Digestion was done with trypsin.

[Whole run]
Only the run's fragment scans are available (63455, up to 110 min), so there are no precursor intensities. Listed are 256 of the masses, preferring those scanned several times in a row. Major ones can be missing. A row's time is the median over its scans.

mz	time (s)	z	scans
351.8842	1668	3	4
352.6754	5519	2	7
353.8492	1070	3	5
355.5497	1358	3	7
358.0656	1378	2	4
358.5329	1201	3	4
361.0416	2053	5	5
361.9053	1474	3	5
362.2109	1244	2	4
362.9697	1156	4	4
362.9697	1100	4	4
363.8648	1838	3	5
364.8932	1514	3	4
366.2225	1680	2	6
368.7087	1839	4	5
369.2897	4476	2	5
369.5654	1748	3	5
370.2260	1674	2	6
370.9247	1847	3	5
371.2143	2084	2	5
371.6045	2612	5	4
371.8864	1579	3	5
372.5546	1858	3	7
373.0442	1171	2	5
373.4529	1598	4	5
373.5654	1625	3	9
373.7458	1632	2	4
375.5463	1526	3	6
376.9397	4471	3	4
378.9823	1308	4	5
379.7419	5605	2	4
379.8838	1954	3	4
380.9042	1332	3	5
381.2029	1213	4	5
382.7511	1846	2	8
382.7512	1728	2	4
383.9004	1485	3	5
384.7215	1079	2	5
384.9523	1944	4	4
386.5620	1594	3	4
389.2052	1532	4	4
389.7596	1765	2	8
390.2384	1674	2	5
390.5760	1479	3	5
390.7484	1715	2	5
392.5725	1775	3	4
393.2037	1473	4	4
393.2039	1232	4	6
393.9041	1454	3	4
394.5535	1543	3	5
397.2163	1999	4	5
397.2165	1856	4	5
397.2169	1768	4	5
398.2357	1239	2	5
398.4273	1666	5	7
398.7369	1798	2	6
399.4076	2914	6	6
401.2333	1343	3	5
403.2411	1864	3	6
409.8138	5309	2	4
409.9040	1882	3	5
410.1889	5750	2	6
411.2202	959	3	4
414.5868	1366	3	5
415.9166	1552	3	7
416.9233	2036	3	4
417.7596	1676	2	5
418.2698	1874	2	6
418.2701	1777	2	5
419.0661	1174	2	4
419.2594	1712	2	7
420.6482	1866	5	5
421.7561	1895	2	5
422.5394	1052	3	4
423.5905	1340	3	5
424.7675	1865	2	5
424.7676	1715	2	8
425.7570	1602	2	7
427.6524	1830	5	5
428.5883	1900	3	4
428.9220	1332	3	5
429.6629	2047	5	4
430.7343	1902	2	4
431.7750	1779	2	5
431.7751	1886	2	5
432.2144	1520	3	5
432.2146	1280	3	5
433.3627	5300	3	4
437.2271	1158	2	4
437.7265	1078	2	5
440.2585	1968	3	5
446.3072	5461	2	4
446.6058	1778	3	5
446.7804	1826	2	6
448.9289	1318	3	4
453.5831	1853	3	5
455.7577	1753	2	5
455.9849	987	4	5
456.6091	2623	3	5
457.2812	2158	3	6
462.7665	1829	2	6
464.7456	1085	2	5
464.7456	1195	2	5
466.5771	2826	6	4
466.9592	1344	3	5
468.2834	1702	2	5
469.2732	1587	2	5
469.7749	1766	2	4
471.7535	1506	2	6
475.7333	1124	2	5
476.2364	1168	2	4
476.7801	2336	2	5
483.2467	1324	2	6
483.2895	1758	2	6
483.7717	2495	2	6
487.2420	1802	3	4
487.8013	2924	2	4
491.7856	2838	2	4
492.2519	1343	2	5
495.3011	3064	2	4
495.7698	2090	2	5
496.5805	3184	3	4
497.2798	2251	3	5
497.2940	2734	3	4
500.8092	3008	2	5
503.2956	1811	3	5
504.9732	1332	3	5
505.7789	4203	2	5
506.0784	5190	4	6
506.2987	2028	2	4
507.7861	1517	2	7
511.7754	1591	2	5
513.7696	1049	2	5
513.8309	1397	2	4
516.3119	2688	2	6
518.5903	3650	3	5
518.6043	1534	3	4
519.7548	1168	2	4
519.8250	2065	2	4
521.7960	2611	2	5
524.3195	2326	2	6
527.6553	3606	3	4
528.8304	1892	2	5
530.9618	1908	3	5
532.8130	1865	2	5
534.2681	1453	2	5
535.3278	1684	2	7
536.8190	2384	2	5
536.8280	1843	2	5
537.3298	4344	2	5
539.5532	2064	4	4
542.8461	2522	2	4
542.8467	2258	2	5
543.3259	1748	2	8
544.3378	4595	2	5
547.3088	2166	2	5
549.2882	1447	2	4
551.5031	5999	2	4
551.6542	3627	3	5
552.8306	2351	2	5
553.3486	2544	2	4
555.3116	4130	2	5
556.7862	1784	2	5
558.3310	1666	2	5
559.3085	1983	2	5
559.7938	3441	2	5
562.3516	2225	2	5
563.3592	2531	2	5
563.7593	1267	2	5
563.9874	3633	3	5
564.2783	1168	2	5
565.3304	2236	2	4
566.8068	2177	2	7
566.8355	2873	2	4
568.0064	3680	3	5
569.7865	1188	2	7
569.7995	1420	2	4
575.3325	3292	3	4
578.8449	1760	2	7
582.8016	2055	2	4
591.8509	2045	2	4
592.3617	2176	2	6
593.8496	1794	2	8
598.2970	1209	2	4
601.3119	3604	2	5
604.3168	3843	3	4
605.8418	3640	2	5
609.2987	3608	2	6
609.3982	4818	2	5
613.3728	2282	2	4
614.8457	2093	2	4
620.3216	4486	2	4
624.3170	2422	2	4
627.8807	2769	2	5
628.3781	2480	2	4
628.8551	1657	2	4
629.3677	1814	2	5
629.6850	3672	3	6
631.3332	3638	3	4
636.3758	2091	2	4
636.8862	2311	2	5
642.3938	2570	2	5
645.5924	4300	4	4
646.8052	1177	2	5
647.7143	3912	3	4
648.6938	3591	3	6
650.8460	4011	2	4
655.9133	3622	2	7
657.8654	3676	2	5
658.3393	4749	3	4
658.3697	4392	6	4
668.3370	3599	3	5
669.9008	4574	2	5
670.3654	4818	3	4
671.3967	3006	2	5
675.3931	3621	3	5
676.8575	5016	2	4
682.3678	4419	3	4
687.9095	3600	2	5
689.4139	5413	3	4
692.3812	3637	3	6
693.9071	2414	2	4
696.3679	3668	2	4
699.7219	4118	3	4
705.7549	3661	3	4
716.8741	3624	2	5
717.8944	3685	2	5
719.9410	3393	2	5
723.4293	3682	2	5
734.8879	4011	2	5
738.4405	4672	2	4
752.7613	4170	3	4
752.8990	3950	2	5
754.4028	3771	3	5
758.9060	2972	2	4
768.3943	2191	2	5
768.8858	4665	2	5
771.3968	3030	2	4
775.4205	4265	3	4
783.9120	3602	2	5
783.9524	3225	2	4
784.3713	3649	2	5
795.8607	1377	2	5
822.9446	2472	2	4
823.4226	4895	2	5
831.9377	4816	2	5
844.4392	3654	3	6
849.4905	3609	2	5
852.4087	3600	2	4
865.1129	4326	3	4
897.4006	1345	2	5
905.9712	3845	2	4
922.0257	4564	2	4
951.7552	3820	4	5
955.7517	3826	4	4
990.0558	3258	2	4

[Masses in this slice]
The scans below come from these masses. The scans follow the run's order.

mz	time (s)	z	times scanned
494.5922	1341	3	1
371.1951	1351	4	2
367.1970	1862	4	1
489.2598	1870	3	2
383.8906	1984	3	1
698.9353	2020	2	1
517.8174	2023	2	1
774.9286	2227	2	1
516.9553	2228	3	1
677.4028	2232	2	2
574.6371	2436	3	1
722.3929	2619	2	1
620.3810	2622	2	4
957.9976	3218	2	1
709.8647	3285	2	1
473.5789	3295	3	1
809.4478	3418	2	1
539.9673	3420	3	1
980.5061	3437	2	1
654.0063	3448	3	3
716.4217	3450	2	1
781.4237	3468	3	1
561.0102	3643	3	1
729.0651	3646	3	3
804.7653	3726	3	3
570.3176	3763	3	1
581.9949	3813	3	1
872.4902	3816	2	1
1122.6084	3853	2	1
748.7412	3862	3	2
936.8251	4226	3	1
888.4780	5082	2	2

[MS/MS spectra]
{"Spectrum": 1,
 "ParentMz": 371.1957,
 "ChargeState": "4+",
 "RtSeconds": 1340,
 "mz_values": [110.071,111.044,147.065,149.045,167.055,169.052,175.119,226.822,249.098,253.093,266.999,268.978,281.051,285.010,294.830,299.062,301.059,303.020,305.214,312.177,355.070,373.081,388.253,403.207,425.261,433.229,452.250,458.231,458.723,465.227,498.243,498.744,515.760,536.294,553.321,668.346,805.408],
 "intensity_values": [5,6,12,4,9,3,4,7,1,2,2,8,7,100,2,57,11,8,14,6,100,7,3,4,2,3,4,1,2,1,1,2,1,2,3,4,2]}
First choice: [TMTpro]-M[Oxidation]PQHDQLHR (high)
Fragment assignments: 175.12 (y1) | 312.18 (y2) | 425.26 (y3) | 553.32 (y4) | 668.35 (y5) | 805.41 (y6) | 403.21 (y6++) | 515.76 (y8++) | 452.25 (b1) | 465.23 (b5++) | 536.29 (y4-NH3) | 458.23 (y7-H2O++) | 458.72 (y7-NH3++) | 110.07 (Imm-H) | 305.21 (intact tag)

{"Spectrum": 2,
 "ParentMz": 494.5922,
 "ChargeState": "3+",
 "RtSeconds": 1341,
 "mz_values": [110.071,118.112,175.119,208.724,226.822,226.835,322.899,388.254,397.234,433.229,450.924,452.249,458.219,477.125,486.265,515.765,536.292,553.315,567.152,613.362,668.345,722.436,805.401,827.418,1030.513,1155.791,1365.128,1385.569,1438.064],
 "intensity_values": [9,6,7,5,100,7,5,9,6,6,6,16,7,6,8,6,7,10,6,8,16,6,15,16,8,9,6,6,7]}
The same neutral mass as scan 1, in a different charge state and at about the same time. Shared peaks include that scan's b1, y1, y4, y5, y6 and y8++.
First choice: [TMTpro]-M[Oxidation]PQHDQLHR (very high)
Fragment assignments: 175.12 (y1) | 553.32 (y4) | 668.35 (y5) | 805.40 (y6) | 1030.51 (y8) | 515.77 (y8++) | 452.25 (b1) | 536.29 (y4-NH3) | 613.36 (b3-CH4SO) | 110.07 (Imm-H)

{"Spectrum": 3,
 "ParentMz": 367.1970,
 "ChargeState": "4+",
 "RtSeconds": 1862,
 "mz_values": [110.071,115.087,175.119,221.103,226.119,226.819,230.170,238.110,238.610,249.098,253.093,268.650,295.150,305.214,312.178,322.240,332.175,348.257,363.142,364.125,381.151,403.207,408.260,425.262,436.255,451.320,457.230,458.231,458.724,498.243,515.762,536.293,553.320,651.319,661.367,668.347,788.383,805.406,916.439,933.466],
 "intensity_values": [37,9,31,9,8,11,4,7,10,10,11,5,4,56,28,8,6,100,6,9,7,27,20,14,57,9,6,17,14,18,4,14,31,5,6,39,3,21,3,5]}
Compared with scan 1, the neutral mass is about 15.99 Da lighter. Recurring here: that scan's y1, y2, y3, y4, y5, y6, y6++ and y8++. Shifted by that mass, divided by the ion's charge: that scan's b1 to 436.26, b5++ to 457.23.
First choice: [TMTpro]-MPQHDQLHR (very high)
Fragment assignments: 175.12 (y1) | 312.18 (y2) | 425.26 (y3) | 553.32 (y4) | 668.35 (y5) | 805.41 (y6) | 403.21 (y6++) | 933.47 (y7) | 515.76 (y8++) | 436.26 (b1) | 661.37 (b3) | 457.23 (b5++) | 295.15 (y2-NH3) | 536.29 (y4-NH3) | 268.65 (y4-NH3++) | 651.32 (y5-NH3) | 788.38 (y6-NH3) | 916.44 (y7-NH3) | 458.23 (y7-H2O++) | 458.72 (y7-NH3++) | 408.26 (a1) | 226.12 (internal-PQ) | 253.09 (internal-HD) | 381.15 (internal-QHD) | 110.07 (Imm-H) | 305.21 (intact tag)

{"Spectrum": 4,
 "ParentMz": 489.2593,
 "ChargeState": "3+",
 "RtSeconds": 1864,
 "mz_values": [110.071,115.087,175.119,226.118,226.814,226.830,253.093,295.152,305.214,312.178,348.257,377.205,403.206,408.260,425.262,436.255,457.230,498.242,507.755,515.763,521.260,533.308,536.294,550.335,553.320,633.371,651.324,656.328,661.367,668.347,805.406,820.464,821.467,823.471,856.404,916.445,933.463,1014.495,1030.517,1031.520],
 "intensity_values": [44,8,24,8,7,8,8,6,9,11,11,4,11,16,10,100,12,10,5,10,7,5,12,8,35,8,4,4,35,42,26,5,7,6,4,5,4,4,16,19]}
Same neutral mass as scan 3, at another charge and at about the same time. Recurring here: that scan's y2, y3, y4, y5, y6, y6++, y7 and y8++.
First choice: [TMTpro]-MPQHDQLHR (very high)
Fragment assignments: 175.12 (y1) | 312.18 (y2) | 425.26 (y3) | 553.32 (y4) | 668.35 (y5) | 805.41 (y6) | 403.21 (y6++) | 933.46 (y7) | 1030.52 (y8) | 515.76 (y8++) | 436.26 (b1) | 533.31 (b2) | 661.37 (b3) | 457.23 (b5++) | 521.26 (b6++) | 295.15 (y2-NH3) | 536.29 (y4-NH3) | 651.32 (y5-NH3) | 916.45 (y7-NH3) | 408.26 (a1) | 633.37 (a3) | 226.12 (internal-PQ) | 253.09 (internal-HD) | 110.07 (Imm-H) | 305.21 (intact tag) | 1031.52 (y8 13C)

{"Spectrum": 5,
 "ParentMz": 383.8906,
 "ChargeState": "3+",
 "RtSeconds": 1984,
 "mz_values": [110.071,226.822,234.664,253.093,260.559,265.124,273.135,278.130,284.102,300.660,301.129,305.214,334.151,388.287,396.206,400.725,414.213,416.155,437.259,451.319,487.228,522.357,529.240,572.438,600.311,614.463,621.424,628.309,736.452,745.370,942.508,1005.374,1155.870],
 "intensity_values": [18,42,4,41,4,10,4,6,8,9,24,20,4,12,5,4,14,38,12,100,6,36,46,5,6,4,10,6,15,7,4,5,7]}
First choice: LYHDVAK[TMTpro] (very high)
Fragment assignments: 451.32 (y1) | 522.36 (y2) | 621.42 (y3) | 736.45 (y4) | 437.26 (y5++) | 414.21 (b3) | 529.24 (b4) | 265.12 (b4++) | 628.31 (b5) | 396.21 (b3-H2O) | 600.31 (a5) | 253.09 (internal-HD) | 273.14 (internal-YH-CO) | 301.13 (internal-YH) | 416.16 (internal-YHD) | 110.07 (Imm-H) | 305.21 (intact tag)

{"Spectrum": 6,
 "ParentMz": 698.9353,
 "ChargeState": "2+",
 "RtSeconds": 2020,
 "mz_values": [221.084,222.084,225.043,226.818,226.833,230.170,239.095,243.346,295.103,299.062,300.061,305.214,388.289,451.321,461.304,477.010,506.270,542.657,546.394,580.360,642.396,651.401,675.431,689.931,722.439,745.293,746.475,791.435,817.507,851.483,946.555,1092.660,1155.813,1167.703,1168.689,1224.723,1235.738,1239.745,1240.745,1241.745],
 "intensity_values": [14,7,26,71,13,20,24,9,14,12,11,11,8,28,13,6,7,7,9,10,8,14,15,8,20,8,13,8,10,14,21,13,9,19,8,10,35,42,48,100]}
First choice: LK[TMTpro]EAAEK[TMTpro] (very high)
Fragment assignments: 451.32 (y1) | 580.36 (y2) | 651.40 (y3) | 722.44 (y4) | 851.48 (y5) | 642.40 (y6++) | 546.39 (b2) | 675.43 (b3) | 746.48 (b4) | 817.51 (b5) | 946.56 (b6) | 689.93 (parent-H2O++) | 305.21 (intact tag)

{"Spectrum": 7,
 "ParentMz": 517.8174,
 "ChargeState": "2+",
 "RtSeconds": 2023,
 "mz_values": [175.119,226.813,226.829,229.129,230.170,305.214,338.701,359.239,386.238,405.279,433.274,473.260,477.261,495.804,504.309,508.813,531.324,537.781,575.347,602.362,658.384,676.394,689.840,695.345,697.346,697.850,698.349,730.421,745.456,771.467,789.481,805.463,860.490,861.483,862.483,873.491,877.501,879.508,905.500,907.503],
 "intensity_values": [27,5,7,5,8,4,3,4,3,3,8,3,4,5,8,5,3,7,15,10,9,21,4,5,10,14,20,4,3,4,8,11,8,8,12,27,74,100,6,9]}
First choice: [TMTpro]-QAATLAR (very high)
Fragment assignments: 175.12 (y1) | 359.24 (y3) | 531.32 (y5) | 602.36 (y6) | 433.27 (b1) | 504.31 (b2) | 575.35 (b3) | 676.39 (b4) | 789.48 (b5) | 229.13 (y2-NH3) | 658.38 (b4-H2O) | 771.47 (b5-H2O) | 405.28 (a1) | 508.81 (parent-H2O++) | 305.21 (intact tag)

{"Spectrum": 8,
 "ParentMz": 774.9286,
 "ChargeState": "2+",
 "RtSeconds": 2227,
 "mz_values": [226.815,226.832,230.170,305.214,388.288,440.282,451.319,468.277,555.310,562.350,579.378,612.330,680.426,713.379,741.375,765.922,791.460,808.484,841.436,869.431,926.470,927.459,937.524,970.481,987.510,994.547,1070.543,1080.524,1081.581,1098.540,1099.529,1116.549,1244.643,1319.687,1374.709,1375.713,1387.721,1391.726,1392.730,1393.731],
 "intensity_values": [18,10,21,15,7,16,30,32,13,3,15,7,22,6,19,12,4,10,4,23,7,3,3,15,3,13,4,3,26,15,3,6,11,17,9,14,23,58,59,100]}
First choice: [TMTpro]-YSGEQTQK[TMTpro] (very high)
Fragment assignments: 451.32 (y1) | 579.38 (y2) | 680.43 (y3) | 808.48 (y4) | 937.52 (y5) | 994.55 (y6) | 1081.58 (y7) | 468.28 (b1) | 555.31 (b2) | 612.33 (b3) | 741.38 (b4) | 869.43 (b5) | 970.48 (b6) | 1098.54 (b7) | 562.35 (y2-NH3) | 791.46 (y4-NH3) | 1080.52 (b7-H2O) | 440.28 (a1) | 713.38 (a4) | 841.44 (a5) | 1070.54 (a7) | 765.92 (parent-H2O++) | 305.21 (intact tag)

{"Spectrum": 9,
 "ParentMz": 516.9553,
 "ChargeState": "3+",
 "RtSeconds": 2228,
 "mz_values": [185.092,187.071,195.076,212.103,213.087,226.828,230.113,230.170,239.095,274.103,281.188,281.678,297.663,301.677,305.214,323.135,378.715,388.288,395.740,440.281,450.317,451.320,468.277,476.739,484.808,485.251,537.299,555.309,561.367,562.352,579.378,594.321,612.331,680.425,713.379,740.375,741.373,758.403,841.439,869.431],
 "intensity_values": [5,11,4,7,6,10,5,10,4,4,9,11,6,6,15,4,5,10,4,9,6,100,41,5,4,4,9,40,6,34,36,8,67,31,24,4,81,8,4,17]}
Same neutral mass as scan 8, in a different charge state and at about the same time. Shared peaks include that scan's b1, b2, b3, b4, b5, y1, y2 and y3.
First choice: [TMTpro]-YSGEQTQK[TMTpro] (very high)
Fragment assignments: 451.32 (y1) | 579.38 (y2) | 680.43 (y3) | 468.28 (b1) | 555.31 (b2) | 612.33 (b3) | 741.37 (b4) | 869.43 (b5) | 561.37 (y2-H2O) | 562.35 (y2-NH3) | 281.68 (y2-NH3++) | 395.74 (y4-H2O++) | 537.30 (b2-H2O) | 594.32 (b3-H2O) | 440.28 (a1) | 713.38 (a4) | 841.44 (a5) | 187.07 (internal-GE) | 212.10 (internal-QT-H2O) | 230.11 (internal-QT) | 274.10 (internal-SGE) | 305.21 (intact tag)

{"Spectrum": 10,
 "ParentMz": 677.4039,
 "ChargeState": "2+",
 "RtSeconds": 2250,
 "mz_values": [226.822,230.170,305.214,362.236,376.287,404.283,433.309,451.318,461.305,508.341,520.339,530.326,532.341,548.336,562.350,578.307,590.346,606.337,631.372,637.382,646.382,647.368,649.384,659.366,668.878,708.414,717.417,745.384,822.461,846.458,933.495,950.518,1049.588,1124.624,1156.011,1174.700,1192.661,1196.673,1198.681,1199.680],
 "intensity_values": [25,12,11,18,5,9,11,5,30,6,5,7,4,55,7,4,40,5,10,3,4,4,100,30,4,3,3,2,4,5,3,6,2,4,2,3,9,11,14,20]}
First choice: [TMTpro]-VQNAEGK[TMTpro] (high)
Fragment assignments: 451.32 (y1) | 508.34 (y2) | 637.38 (y3) | 708.41 (y4) | 822.46 (y5) | 950.52 (y6) | 404.28 (b1) | 532.34 (b2) | 646.38 (b3) | 717.42 (b4) | 846.46 (b5) | 433.31 (y1-H2O) | 933.50 (y6-NH3) | 376.29 (a1) | 668.88 (parent-NH3++) | 305.21 (intact tag)

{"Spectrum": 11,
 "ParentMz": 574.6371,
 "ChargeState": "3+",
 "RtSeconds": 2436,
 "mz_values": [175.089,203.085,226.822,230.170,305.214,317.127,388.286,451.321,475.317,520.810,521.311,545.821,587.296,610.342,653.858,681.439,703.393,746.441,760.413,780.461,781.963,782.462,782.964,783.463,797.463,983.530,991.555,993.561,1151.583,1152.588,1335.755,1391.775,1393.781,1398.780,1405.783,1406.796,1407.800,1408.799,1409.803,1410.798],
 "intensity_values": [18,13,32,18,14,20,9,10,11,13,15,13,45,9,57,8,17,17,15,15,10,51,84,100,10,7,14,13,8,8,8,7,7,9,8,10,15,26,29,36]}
First choice: AMNVSEAK[TMTpro]PM[Oxidation]APR (high)
Fragment assignments: 587.30 (y5) | 545.82 (y7++) | 610.34 (y8++) | 653.86 (y9++) | 1405.78 (y10) | 703.39 (y10++) | 760.41 (y11++) | 203.09 (b2) | 317.13 (b3) | 175.09 (a2) | 305.21 (intact tag) | 1406.80 (y10 13C) | 1407.80 (y10 13C2) | 1408.80 (y10 13C3)

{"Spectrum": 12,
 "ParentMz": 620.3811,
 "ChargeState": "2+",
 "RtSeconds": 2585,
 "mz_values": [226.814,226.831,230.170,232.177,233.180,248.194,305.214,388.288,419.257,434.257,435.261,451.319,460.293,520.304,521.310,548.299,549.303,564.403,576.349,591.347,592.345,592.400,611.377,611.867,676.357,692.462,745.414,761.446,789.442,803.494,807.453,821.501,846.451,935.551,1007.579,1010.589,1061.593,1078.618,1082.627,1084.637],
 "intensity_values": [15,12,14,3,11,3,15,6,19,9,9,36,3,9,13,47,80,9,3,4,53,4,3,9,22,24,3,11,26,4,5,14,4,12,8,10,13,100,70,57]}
First choice: none found

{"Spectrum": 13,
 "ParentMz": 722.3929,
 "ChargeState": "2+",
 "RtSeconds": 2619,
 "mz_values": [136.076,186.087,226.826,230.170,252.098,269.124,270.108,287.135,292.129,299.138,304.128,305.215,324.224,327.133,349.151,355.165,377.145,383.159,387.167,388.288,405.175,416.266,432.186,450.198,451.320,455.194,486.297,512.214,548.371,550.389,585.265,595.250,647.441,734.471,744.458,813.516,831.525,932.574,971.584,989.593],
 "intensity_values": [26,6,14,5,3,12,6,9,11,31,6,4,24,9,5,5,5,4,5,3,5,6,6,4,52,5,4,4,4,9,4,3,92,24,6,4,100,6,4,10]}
First choice: YYQGTPSPVK[TMTpro] (very high)
Fragment assignments: 451.32 (y1) | 550.39 (y2) | 647.44 (y3) | 734.47 (y4) | 831.53 (y5) | 416.27 (y5++) | 932.57 (y6) | 989.59 (y7) | 327.13 (b2) | 455.19 (b3) | 512.21 (b4) | 813.52 (y5-H2O) | 971.58 (y7-H2O) | 486.30 (y7-H2O++) | 595.25 (b5-H2O) | 299.14 (a2) | 186.09 (internal-QG) | 269.12 (internal-QGT-H2O) | 287.14 (internal-QGT) | 292.13 (internal-YQ) | 349.15 (internal-YQG) | 450.20 (internal-YQGT) | 136.08 (Imm-Y) | 305.22 (intact tag)

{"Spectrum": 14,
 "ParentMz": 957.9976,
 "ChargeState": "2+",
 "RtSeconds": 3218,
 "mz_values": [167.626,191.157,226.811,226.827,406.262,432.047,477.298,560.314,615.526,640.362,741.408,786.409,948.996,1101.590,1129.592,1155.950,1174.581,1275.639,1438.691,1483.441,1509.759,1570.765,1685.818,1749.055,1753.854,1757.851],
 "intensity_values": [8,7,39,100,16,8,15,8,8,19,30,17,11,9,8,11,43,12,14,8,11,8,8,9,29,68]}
First choice: [TMTpro]-TAYTPYQPEISQGR (high)
Fragment assignments: 560.31 (y5) | 786.41 (y7) | 1174.58 (y10) | 1275.64 (y11) | 1438.69 (y12) | 406.26 (b1) | 477.30 (b2) | 640.36 (b3) | 741.41 (b4) | 1129.59 (b7) | 1101.59 (a7) | 949.00 (parent-H2O++)

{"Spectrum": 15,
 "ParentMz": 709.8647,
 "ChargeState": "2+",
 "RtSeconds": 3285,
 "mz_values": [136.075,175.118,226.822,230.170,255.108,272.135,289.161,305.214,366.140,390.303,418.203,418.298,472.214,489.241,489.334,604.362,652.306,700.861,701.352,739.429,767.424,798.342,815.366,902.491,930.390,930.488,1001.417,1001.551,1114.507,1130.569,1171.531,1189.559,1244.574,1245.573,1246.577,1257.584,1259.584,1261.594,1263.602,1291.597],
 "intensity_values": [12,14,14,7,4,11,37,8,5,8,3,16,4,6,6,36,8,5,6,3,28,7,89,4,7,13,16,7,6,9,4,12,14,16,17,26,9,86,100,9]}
First choice: [TMTpro]-LADYYAENR (very high)
Fragment assignments: 175.12 (y1) | 289.16 (y2) | 418.20 (y3) | 489.24 (y4) | 652.31 (y5) | 815.37 (y6) | 930.39 (y7) | 418.30 (b1) | 489.33 (b2) | 604.36 (b3) | 767.42 (b4) | 930.49 (b5) | 1130.57 (b7) | 272.14 (y2-NH3) | 472.21 (y4-NH3) | 798.34 (y6-NH3) | 390.30 (a1) | 739.43 (a4) | 902.49 (a5) | 700.86 (parent-H2O++) | 701.35 (parent-NH3++) | 136.08 (Imm-Y) | 305.21 (intact tag)

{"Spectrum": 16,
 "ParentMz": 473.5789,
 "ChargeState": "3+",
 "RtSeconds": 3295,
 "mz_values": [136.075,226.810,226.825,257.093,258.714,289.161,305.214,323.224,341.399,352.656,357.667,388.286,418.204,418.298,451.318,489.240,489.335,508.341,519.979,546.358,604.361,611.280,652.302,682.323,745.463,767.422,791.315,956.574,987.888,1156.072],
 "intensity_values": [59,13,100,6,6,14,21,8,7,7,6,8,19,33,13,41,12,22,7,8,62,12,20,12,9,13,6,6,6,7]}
The same neutral mass as scan 15, in a different charge state and at about the same time. The peaks in common include scan 15's b1, b2, b3, b4, y2, y3, y4 and y5.
First choice: [TMTpro]-LADYYAENR (very high)
Fragment assignments: 289.16 (y2) | 418.20 (y3) | 489.24 (y4) | 652.30 (y5) | 418.30 (b1) | 489.34 (b2) | 604.36 (b3) | 767.42 (b4) | 136.08 (Imm-Y) | 305.21 (intact tag)

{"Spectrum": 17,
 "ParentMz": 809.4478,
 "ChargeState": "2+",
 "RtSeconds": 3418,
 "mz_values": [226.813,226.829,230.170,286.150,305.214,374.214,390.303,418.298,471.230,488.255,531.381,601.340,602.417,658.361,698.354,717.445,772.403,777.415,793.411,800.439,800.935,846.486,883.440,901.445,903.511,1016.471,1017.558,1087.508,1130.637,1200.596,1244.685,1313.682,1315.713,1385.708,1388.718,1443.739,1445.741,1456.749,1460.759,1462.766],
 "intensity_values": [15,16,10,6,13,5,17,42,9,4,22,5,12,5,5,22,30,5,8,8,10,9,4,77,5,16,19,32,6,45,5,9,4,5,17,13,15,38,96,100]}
First choice: [TMTpro]-LLADEGNINAQR (very high)
Fragment assignments: 374.21 (y3) | 488.26 (y4) | 601.34 (y5) | 772.40 (y7) | 901.45 (y8) | 1016.47 (y9) | 1087.51 (y10) | 1200.60 (y11) | 418.30 (b1) | 531.38 (b2) | 602.42 (b3) | 717.45 (b4) | 846.49 (b5) | 903.51 (b6) | 1017.56 (b7) | 1130.64 (b8) | 1244.69 (b9) | 1315.71 (b10) | 286.15 (y2-NH3) | 471.23 (y4-NH3) | 698.35 (y6-NH3) | 883.44 (y8-H2O) | 390.30 (a1) | 800.44 (parent-H2O++) | 800.94 (parent-NH3++) | 305.21 (intact tag)

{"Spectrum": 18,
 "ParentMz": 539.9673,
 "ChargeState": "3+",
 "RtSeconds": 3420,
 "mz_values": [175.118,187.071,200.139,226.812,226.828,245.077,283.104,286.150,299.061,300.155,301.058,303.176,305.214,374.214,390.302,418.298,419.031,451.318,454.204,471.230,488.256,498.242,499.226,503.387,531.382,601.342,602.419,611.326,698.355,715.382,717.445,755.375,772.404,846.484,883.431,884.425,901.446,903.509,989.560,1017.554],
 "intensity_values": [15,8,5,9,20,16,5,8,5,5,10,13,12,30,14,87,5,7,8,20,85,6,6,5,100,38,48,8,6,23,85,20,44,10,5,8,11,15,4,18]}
The same neutral mass as scan 17, in a different charge state and at about the same time. The peaks in common include that scan's b5, b6, b7, y3, y4, y5, y7 and y8.
First choice: [TMTpro]-LLADEGNINAQR (very high)
Fragment assignments: 175.12 (y1) | 303.18 (y2) | 374.21 (y3) | 488.26 (y4) | 601.34 (y5) | 715.38 (y6) | 772.40 (y7) | 901.45 (y8) | 418.30 (b1) | 531.38 (b2) | 602.42 (b3) | 717.45 (b4) | 846.48 (b5) | 903.51 (b6) | 1017.55 (b7) | 286.15 (y2-NH3) | 471.23 (y4-NH3) | 698.36 (y6-NH3) | 755.38 (y7-NH3) | 883.43 (y8-H2O) | 884.43 (y8-NH3) | 390.30 (a1) | 503.39 (a2) | 989.56 (a7) | 187.07 (internal-AD) | 245.08 (internal-DE) | 300.16 (internal-LAD) | 305.21 (intact tag)

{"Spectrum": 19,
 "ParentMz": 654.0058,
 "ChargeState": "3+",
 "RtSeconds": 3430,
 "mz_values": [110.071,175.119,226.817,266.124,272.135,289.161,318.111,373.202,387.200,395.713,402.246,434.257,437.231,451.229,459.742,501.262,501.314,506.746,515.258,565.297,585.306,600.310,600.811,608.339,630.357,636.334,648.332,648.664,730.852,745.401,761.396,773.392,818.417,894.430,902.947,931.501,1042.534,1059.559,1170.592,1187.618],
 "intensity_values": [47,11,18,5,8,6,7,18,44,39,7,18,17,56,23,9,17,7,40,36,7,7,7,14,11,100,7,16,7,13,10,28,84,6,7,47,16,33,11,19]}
First choice: [TMTpro]-EMAHQQIGMEVLNR (very high)
Fragment assignments: 175.12 (y1) | 289.16 (y2) | 402.25 (y3) | 501.31 (y4) | 630.36 (y5) | 761.40 (y6) | 818.42 (y7) | 931.50 (y8) | 1059.56 (y9) | 1187.62 (y10) | 434.26 (b1) | 565.30 (b2) | 636.33 (b3) | 773.39 (b4) | 387.20 (b4++) | 451.23 (b5++) | 515.26 (b6++) | 600.31 (b8++) | 272.14 (y2-NH3) | 1042.53 (y9-NH3) | 1170.59 (y10-NH3) | 585.31 (y10-H2O++) | 506.75 (b6-NH3++) | 608.34 (a3) | 745.40 (a4) | 648.33 (parent-NH3+++) | 266.12 (internal-HQ) | 318.11 (internal-GME) | 110.07 (Imm-H) | 600.81 (b8++ 13C)

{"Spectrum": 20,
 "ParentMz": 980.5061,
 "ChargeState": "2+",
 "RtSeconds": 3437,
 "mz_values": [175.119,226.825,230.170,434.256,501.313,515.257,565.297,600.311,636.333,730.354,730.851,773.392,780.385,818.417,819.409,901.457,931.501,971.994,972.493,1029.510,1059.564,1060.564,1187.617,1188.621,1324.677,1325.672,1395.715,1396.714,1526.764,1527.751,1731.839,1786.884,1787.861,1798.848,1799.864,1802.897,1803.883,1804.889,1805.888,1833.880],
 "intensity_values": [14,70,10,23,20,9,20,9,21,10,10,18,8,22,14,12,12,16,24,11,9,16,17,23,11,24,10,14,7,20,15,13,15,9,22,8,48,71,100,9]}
The same neutral mass as scan 19, at another charge and at about the same time. The peaks in common include scan 19's b4, b8++, y1, y4, y7, y8, y9 and y10.
First choice: [TMTpro]-EMAHQQIGMEVLNR (very high)
Fragment assignments: 175.12 (y1) | 501.31 (y4) | 818.42 (y7) | 931.50 (y8) | 1059.56 (y9) | 1187.62 (y10) | 1324.68 (y11) | 1395.72 (y12) | 1526.76 (y13) | 434.26 (b1) | 565.30 (b2) | 636.33 (b3) | 773.39 (b4) | 901.46 (b5) | 1029.51 (b6) | 600.31 (b8++) | 730.35 (b10++) | 971.99 (parent-NH3++) | 730.85 (b10++ 13C) | 972.49 (parent-NH3++ 13C) | 1188.62 (y10 13C) | 1396.71 (y12 13C)

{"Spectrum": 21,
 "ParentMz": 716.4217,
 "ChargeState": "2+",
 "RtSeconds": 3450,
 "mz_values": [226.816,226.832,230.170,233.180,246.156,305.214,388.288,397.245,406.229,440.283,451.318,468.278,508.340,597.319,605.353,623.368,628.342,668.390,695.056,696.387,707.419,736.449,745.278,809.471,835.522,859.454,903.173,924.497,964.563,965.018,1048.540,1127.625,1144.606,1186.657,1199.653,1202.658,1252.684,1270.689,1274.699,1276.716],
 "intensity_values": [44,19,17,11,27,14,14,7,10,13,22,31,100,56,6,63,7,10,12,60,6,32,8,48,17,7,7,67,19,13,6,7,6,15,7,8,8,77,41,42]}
First choice: [TMTpro]-YEVLN[Deamidated]GK[TMTpro] (very high)
Fragment assignments: 451.32 (y1) | 508.34 (y2) | 623.37 (y3) | 736.45 (y4) | 835.52 (y5) | 964.56 (y6) | 468.28 (b1) | 597.32 (b2) | 696.39 (b3) | 809.47 (b4) | 924.50 (b5) | 605.35 (y3-H2O) | 440.28 (a1) | 668.39 (a3) | 707.42 (parent-H2O++) | 305.21 (intact tag)

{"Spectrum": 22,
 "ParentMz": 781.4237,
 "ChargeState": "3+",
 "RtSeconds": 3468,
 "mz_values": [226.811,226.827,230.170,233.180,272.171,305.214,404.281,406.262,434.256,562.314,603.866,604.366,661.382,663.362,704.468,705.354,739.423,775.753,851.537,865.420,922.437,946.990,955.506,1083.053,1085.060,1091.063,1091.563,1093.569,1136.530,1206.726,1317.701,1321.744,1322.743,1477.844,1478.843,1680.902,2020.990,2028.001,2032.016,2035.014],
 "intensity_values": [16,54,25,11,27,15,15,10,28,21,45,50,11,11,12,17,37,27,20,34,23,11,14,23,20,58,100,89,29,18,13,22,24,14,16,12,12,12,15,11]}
First choice: [TMTpro]-EQTSDGVDQNLFK[TMTpro]PR (very high)
Fragment assignments: 272.17 (y2) | 704.47 (y3) | 851.54 (y4) | 1206.73 (y7) | 603.87 (y7++) | 1321.74 (y8) | 661.38 (y8++) | 1477.84 (y10) | 739.42 (y10++) | 434.26 (b1) | 562.31 (b2) | 663.36 (b3) | 865.42 (b5) | 922.44 (b6) | 1136.53 (b8) | 406.26 (a1) | 775.75 (parent-NH3+++) | 305.21 (intact tag) | 604.37 (y7++ 13C) | 1322.74 (y8 13C) | 1478.84 (y10 13C)

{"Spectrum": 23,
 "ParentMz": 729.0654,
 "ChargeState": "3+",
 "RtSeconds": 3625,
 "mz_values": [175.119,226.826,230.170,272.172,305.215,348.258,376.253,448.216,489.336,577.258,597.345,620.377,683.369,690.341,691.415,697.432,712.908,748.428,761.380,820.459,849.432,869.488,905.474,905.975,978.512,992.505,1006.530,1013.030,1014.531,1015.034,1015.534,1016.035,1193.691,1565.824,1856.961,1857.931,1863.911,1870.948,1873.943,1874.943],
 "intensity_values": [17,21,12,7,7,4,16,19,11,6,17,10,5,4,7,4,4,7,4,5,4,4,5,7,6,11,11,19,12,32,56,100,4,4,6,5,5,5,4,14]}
First choice: [TMTpro]-ALMAEGDK[TMTpro]AIEGTDR (very high)
Fragment assignments: 175.12 (y1) | 448.22 (y4) | 577.26 (y5) | 690.34 (y6) | 761.38 (y7) | 1193.69 (y8) | 597.35 (y8++) | 683.37 (y10++) | 1565.82 (y12) | 905.47 (y14++) | 376.25 (b1) | 489.34 (b2) | 620.38 (b3) | 691.42 (b4) | 820.46 (b5) | 992.51 (b7) | 712.91 (b8++) | 748.43 (b9++) | 869.49 (b11++) | 348.26 (a1) | 305.22 (intact tag) | 905.98 (y14++ 13C)

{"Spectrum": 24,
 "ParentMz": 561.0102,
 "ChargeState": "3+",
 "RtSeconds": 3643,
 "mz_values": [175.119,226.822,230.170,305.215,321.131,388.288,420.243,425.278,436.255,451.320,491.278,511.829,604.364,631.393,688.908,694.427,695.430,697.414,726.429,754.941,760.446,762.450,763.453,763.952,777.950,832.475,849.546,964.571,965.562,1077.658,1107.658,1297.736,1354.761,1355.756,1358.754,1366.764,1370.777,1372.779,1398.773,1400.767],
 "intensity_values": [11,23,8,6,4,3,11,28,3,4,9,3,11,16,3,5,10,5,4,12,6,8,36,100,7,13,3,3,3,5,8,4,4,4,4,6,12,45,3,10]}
First choice: [TMTpro]-DAILDEK[TMTpro]IR (very high)
Fragment assignments: 175.12 (y1) | 849.55 (y4) | 425.28 (y4++) | 964.57 (y5) | 1077.66 (y6) | 631.39 (y8++) | 420.24 (b1) | 491.28 (b2) | 604.36 (b3) | 832.48 (b5) | 697.41 (b7++) | 305.22 (intact tag)

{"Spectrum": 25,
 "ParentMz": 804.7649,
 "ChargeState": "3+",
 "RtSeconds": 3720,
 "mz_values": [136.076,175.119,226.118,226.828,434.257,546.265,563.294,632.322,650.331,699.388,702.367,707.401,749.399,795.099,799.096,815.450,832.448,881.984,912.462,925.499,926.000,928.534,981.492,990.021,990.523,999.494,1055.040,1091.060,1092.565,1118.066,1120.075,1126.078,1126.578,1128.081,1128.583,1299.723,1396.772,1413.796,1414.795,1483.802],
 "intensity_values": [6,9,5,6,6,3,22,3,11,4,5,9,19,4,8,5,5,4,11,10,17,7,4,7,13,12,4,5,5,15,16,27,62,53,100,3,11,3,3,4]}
First choice: [TMTpro]-EESVYSPQGSVLLRPQYR (high)
Fragment assignments: 175.12 (y1) | 1413.80 (y12) | 707.40 (y12++) | 832.45 (y14++) | 881.98 (y15++) | 990.02 (y17++) | 434.26 (b1) | 563.29 (b2) | 650.33 (b3) | 749.40 (b4) | 912.46 (b5) | 999.49 (b6) | 925.50 (b14++) | 546.27 (y4-NH3) | 702.37 (y5-NH3) | 815.45 (y6-NH3) | 928.53 (y7-NH3) | 1299.72 (y11-NH3) | 1396.77 (y12-NH3) | 1483.80 (y13-NH3) | 632.32 (b3-H2O) | 981.49 (b6-H2O) | 799.10 (parent-NH3+++) | 136.08 (Imm-Y) | 926.00 (b14++ 13C) | 990.52 (y17++ 13C) | 1414.80 (y12 13C)

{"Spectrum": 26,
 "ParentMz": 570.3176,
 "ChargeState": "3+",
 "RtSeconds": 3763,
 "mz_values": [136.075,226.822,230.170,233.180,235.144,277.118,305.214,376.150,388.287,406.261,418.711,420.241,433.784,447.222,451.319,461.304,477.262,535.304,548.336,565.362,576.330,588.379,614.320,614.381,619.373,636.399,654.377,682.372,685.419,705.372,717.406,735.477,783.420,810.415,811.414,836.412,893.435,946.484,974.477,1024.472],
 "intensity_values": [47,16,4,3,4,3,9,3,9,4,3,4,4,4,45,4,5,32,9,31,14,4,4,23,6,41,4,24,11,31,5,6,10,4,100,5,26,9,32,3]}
First choice: [TMTpro]-TEFEYVANK[TMTpro] (very high)
Fragment assignments: 451.32 (y1) | 565.36 (y2) | 636.40 (y3) | 406.26 (b1) | 535.30 (b2) | 682.37 (b3) | 811.41 (b4) | 974.48 (b5) | 548.34 (y2-NH3) | 619.37 (y3-NH3) | 654.38 (a3) | 783.42 (a4) | 946.48 (a5) | 277.12 (internal-EF) | 136.08 (Imm-Y) | 305.21 (intact tag)
Probably mixed in: [TMTpro]-DGVEMGMAYK[TMTpro] (3+), giving 477.26 (b2) | 576.33 (b3) | 614.38 (y2) | 685.42 (y3) | 705.37 (b4) | 836.41 (b5) | 893.44 (b6) | 1024.47 (b7)

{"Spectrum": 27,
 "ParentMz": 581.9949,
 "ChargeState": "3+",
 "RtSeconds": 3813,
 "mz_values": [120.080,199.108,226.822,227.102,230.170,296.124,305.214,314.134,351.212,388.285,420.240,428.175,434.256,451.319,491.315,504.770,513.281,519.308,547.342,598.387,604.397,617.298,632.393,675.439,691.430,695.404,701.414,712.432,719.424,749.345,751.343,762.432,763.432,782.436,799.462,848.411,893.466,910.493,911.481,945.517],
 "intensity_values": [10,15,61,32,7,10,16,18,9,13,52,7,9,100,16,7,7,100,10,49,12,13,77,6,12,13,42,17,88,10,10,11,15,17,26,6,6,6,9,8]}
First choice: [TMTpro]-DVISPESNFK[TMTpro] (very high)
Fragment assignments: 451.32 (y1) | 598.39 (y2) | 712.43 (y3) | 799.46 (y4) | 513.28 (y6++) | 420.24 (b1) | 519.31 (b2) | 632.39 (b3) | 719.42 (b4) | 945.52 (b6) | 695.40 (y3-NH3) | 782.44 (y4-NH3) | 910.49 (y5-H2O) | 911.48 (y5-NH3) | 504.77 (y6-NH3++) | 701.41 (b4-H2O) | 491.32 (a2) | 604.40 (a3) | 691.43 (a4) | 199.11 (internal-PE-CO) | 227.10 (internal-PE) | 296.12 (internal-SPE-H2O) | 314.13 (internal-SPE) | 428.18 (internal-PESN) | 120.08 (Imm-F) | 305.21 (intact tag)

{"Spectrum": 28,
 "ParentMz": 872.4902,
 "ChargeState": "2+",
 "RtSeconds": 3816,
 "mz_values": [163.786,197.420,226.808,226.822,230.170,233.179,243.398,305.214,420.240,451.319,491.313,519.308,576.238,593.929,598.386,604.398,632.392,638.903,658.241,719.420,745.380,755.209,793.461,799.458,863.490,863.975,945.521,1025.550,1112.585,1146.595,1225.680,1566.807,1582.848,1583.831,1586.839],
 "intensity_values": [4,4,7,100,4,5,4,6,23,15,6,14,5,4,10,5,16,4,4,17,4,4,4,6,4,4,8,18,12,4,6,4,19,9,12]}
Same neutral mass as scan 27, at another charge and at about the same time. Shared peaks include that scan's b1, b2, b3, b4, b6, y1, y2 and y4.
First choice: [TMTpro]-DVISPESNFK[TMTpro] (very high)
Fragment assignments: 451.32 (y1) | 598.39 (y2) | 799.46 (y4) | 1025.55 (y6) | 1112.59 (y7) | 1225.68 (y8) | 420.24 (b1) | 519.31 (b2) | 632.39 (b3) | 719.42 (b4) | 945.52 (b6) | 1146.60 (b8) | 491.31 (a2) | 604.40 (a3) | 863.49 (parent-H2O++) | 863.98 (parent-NH3++) | 305.21 (intact tag)

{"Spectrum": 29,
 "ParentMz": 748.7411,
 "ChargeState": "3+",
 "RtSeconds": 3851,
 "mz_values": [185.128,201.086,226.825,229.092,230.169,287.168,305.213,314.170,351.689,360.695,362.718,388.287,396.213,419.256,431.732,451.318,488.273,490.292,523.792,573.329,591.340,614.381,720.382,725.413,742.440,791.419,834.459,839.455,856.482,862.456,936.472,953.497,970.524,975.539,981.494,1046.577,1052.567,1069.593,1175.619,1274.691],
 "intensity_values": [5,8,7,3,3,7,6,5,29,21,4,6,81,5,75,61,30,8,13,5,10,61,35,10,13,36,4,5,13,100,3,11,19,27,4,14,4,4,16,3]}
First choice: [TMTpro]-NATEAALAEVNNQYK[TMTpro] (very high)
Fragment assignments: 451.32 (y1) | 614.38 (y2) | 742.44 (y3) | 856.48 (y4) | 970.52 (y5) | 1069.59 (y6) | 419.26 (b1) | 490.29 (b2) | 591.34 (b3) | 720.38 (b4) | 791.42 (b5) | 862.46 (b6) | 975.54 (b7) | 1046.58 (b8) | 1175.62 (b9) | 1274.69 (b10) | 725.41 (y3-NH3) | 839.46 (y4-NH3) | 953.50 (y5-NH3) | 1052.57 (y6-NH3) | 573.33 (b3-H2O) | 834.46 (a6) | 185.13 (internal-AL) | 201.09 (internal-EA) | 229.09 (internal-NN) | 314.17 (internal-LAE) | 305.21 (intact tag)

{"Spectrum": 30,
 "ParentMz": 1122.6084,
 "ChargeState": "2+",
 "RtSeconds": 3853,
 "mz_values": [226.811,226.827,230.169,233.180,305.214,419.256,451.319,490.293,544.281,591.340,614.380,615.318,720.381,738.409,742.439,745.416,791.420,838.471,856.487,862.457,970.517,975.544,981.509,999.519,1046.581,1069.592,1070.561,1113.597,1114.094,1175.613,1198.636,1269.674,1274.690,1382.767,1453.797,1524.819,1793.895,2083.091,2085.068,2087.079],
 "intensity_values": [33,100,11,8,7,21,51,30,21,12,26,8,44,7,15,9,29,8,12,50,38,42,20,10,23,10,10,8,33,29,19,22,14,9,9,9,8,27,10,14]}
The same neutral mass as scan 29, in a different charge state and at about the same time. The peaks in common include scan 29's b9, b10, y1, y2, y3, y4, y5 and y6.
First choice: [TMTpro]-NATEAALAEVNNQYK[TMTpro] (very high)
Fragment assignments: 451.32 (y1) | 614.38 (y2) | 742.44 (y3) | 856.49 (y4) | 970.52 (y5) | 1069.59 (y6) | 1198.64 (y7) | 1269.67 (y8) | 1382.77 (y9) | 1453.80 (y10) | 1524.82 (y11) | 419.26 (b1) | 490.29 (b2) | 591.34 (b3) | 720.38 (b4) | 791.42 (b5) | 862.46 (b6) | 975.54 (b7) | 1046.58 (b8) | 1175.61 (b9) | 1274.69 (b10) | 1793.90 (b14) | 838.47 (y4-H2O) | 1113.60 (parent-H2O++) | 1114.09 (parent-NH3++) | 305.21 (intact tag)

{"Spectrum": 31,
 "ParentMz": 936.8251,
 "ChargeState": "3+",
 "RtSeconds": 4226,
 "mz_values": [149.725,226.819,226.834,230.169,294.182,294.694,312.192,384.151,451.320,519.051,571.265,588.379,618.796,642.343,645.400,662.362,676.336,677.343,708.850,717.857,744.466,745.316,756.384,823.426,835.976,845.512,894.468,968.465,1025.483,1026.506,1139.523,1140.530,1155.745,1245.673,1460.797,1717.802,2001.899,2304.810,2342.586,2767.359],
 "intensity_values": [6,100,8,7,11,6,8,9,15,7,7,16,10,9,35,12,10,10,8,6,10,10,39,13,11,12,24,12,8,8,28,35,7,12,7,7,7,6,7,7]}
First choice: [TMTpro]-SSYNPDGNPLTIGEDVTVGHK[TMTpro] (very high)
Fragment assignments: 451.32 (y1) | 588.38 (y2) | 294.69 (y2++) | 645.40 (y3) | 744.47 (y4) | 845.51 (y5) | 1245.67 (y9) | 642.34 (b3) | 756.38 (b4) | 968.47 (b6) | 1025.48 (b7) | 1139.52 (b8) | 294.18 (internal-PLT-H2O) | 312.19 (internal-PLT) | 384.15 (internal-NPDG) | 1140.53 (b8 13C)

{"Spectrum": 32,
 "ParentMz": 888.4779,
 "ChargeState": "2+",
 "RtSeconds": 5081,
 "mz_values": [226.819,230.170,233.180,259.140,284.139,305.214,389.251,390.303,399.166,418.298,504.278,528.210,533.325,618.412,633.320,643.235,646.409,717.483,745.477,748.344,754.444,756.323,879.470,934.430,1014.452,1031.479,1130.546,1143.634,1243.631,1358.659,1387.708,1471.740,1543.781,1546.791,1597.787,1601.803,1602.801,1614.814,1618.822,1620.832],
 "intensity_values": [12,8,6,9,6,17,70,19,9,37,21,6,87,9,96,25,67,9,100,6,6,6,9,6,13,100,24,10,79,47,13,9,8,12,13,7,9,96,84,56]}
First choice: [TMTpro]-IDIVPWDEDITR (very high)
Fragment assignments: 389.25 (y3) | 504.28 (y4) | 633.32 (y5) | 748.34 (y6) | 934.43 (y7) | 1031.48 (y8) | 1130.55 (y9) | 1243.63 (y10) | 1358.66 (y11) | 418.30 (b1) | 533.33 (b2) | 646.41 (b3) | 745.48 (b4) | 1143.63 (b7) | 1387.71 (b9) | 259.14 (y2-NH3) | 1014.45 (y8-NH3) | 390.30 (a1) | 618.41 (a3) | 717.48 (a4) | 879.47 (parent-H2O++) | 284.14 (internal-PW) | 399.17 (internal-PWD) | 528.21 (internal-PWDE) | 643.24 (internal-PWDED) | 756.32 (internal-PWDEDI) | 305.21 (intact tag)

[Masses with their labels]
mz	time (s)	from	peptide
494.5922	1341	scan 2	[TMTpro]-M[Oxidation]PQHDQLHR
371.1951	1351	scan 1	[TMTpro]-M[Oxidation]PQHDQLHR
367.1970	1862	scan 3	[TMTpro]-MPQHDQLHR
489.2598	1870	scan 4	[TMTpro]-MPQHDQLHR
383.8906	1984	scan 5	LYHDVAK[TMTpro]
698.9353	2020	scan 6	LK[TMTpro]EAAEK[TMTpro]
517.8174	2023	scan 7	[TMTpro]-QAATLAR
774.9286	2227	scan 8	[TMTpro]-YSGEQTQK[TMTpro]
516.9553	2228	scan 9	[TMTpro]-YSGEQTQK[TMTpro]
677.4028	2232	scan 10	[TMTpro]-VQNAEGK[TMTpro]
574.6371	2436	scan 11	AMNVSEAK[TMTpro]PM[Oxidation]APR
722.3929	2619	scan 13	YYQGTPSPVK[TMTpro]
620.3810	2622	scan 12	not assigned
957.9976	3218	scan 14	[TMTpro]-TAYTPYQPEISQGR
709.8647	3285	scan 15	[TMTpro]-LADYYAENR
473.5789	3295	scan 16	[TMTpro]-LADYYAENR
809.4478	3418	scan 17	[TMTpro]-LLADEGNINAQR
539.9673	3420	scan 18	[TMTpro]-LLADEGNINAQR
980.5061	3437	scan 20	[TMTpro]-EMAHQQIGMEVLNR
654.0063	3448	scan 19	[TMTpro]-EMAHQQIGMEVLNR
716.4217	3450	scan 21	[TMTpro]-YEVLN[Deamidated]GK[TMTpro]
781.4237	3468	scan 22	[TMTpro]-EQTSDGVDQNLFK[TMTpro]PR
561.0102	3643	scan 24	[TMTpro]-DAILDEK[TMTpro]IR
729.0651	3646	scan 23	[TMTpro]-ALMAEGDK[TMTpro]AIEGTDR
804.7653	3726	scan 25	[TMTpro]-EESVYSPQGSVLLRPQYR
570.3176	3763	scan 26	[TMTpro]-TEFEYVANK[TMTpro]
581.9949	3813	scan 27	[TMTpro]-DVISPESNFK[TMTpro]
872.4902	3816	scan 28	[TMTpro]-DVISPESNFK[TMTpro]
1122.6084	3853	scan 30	[TMTpro]-NATEAALAEVNNQYK[TMTpro]
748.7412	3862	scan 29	[TMTpro]-NATEAALAEVNNQYK[TMTpro]
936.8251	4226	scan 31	[TMTpro]-SSYNPDGNPLTIGEDVTVGHK[TMTpro]
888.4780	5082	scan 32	[TMTpro]-IDIVPWDEDITR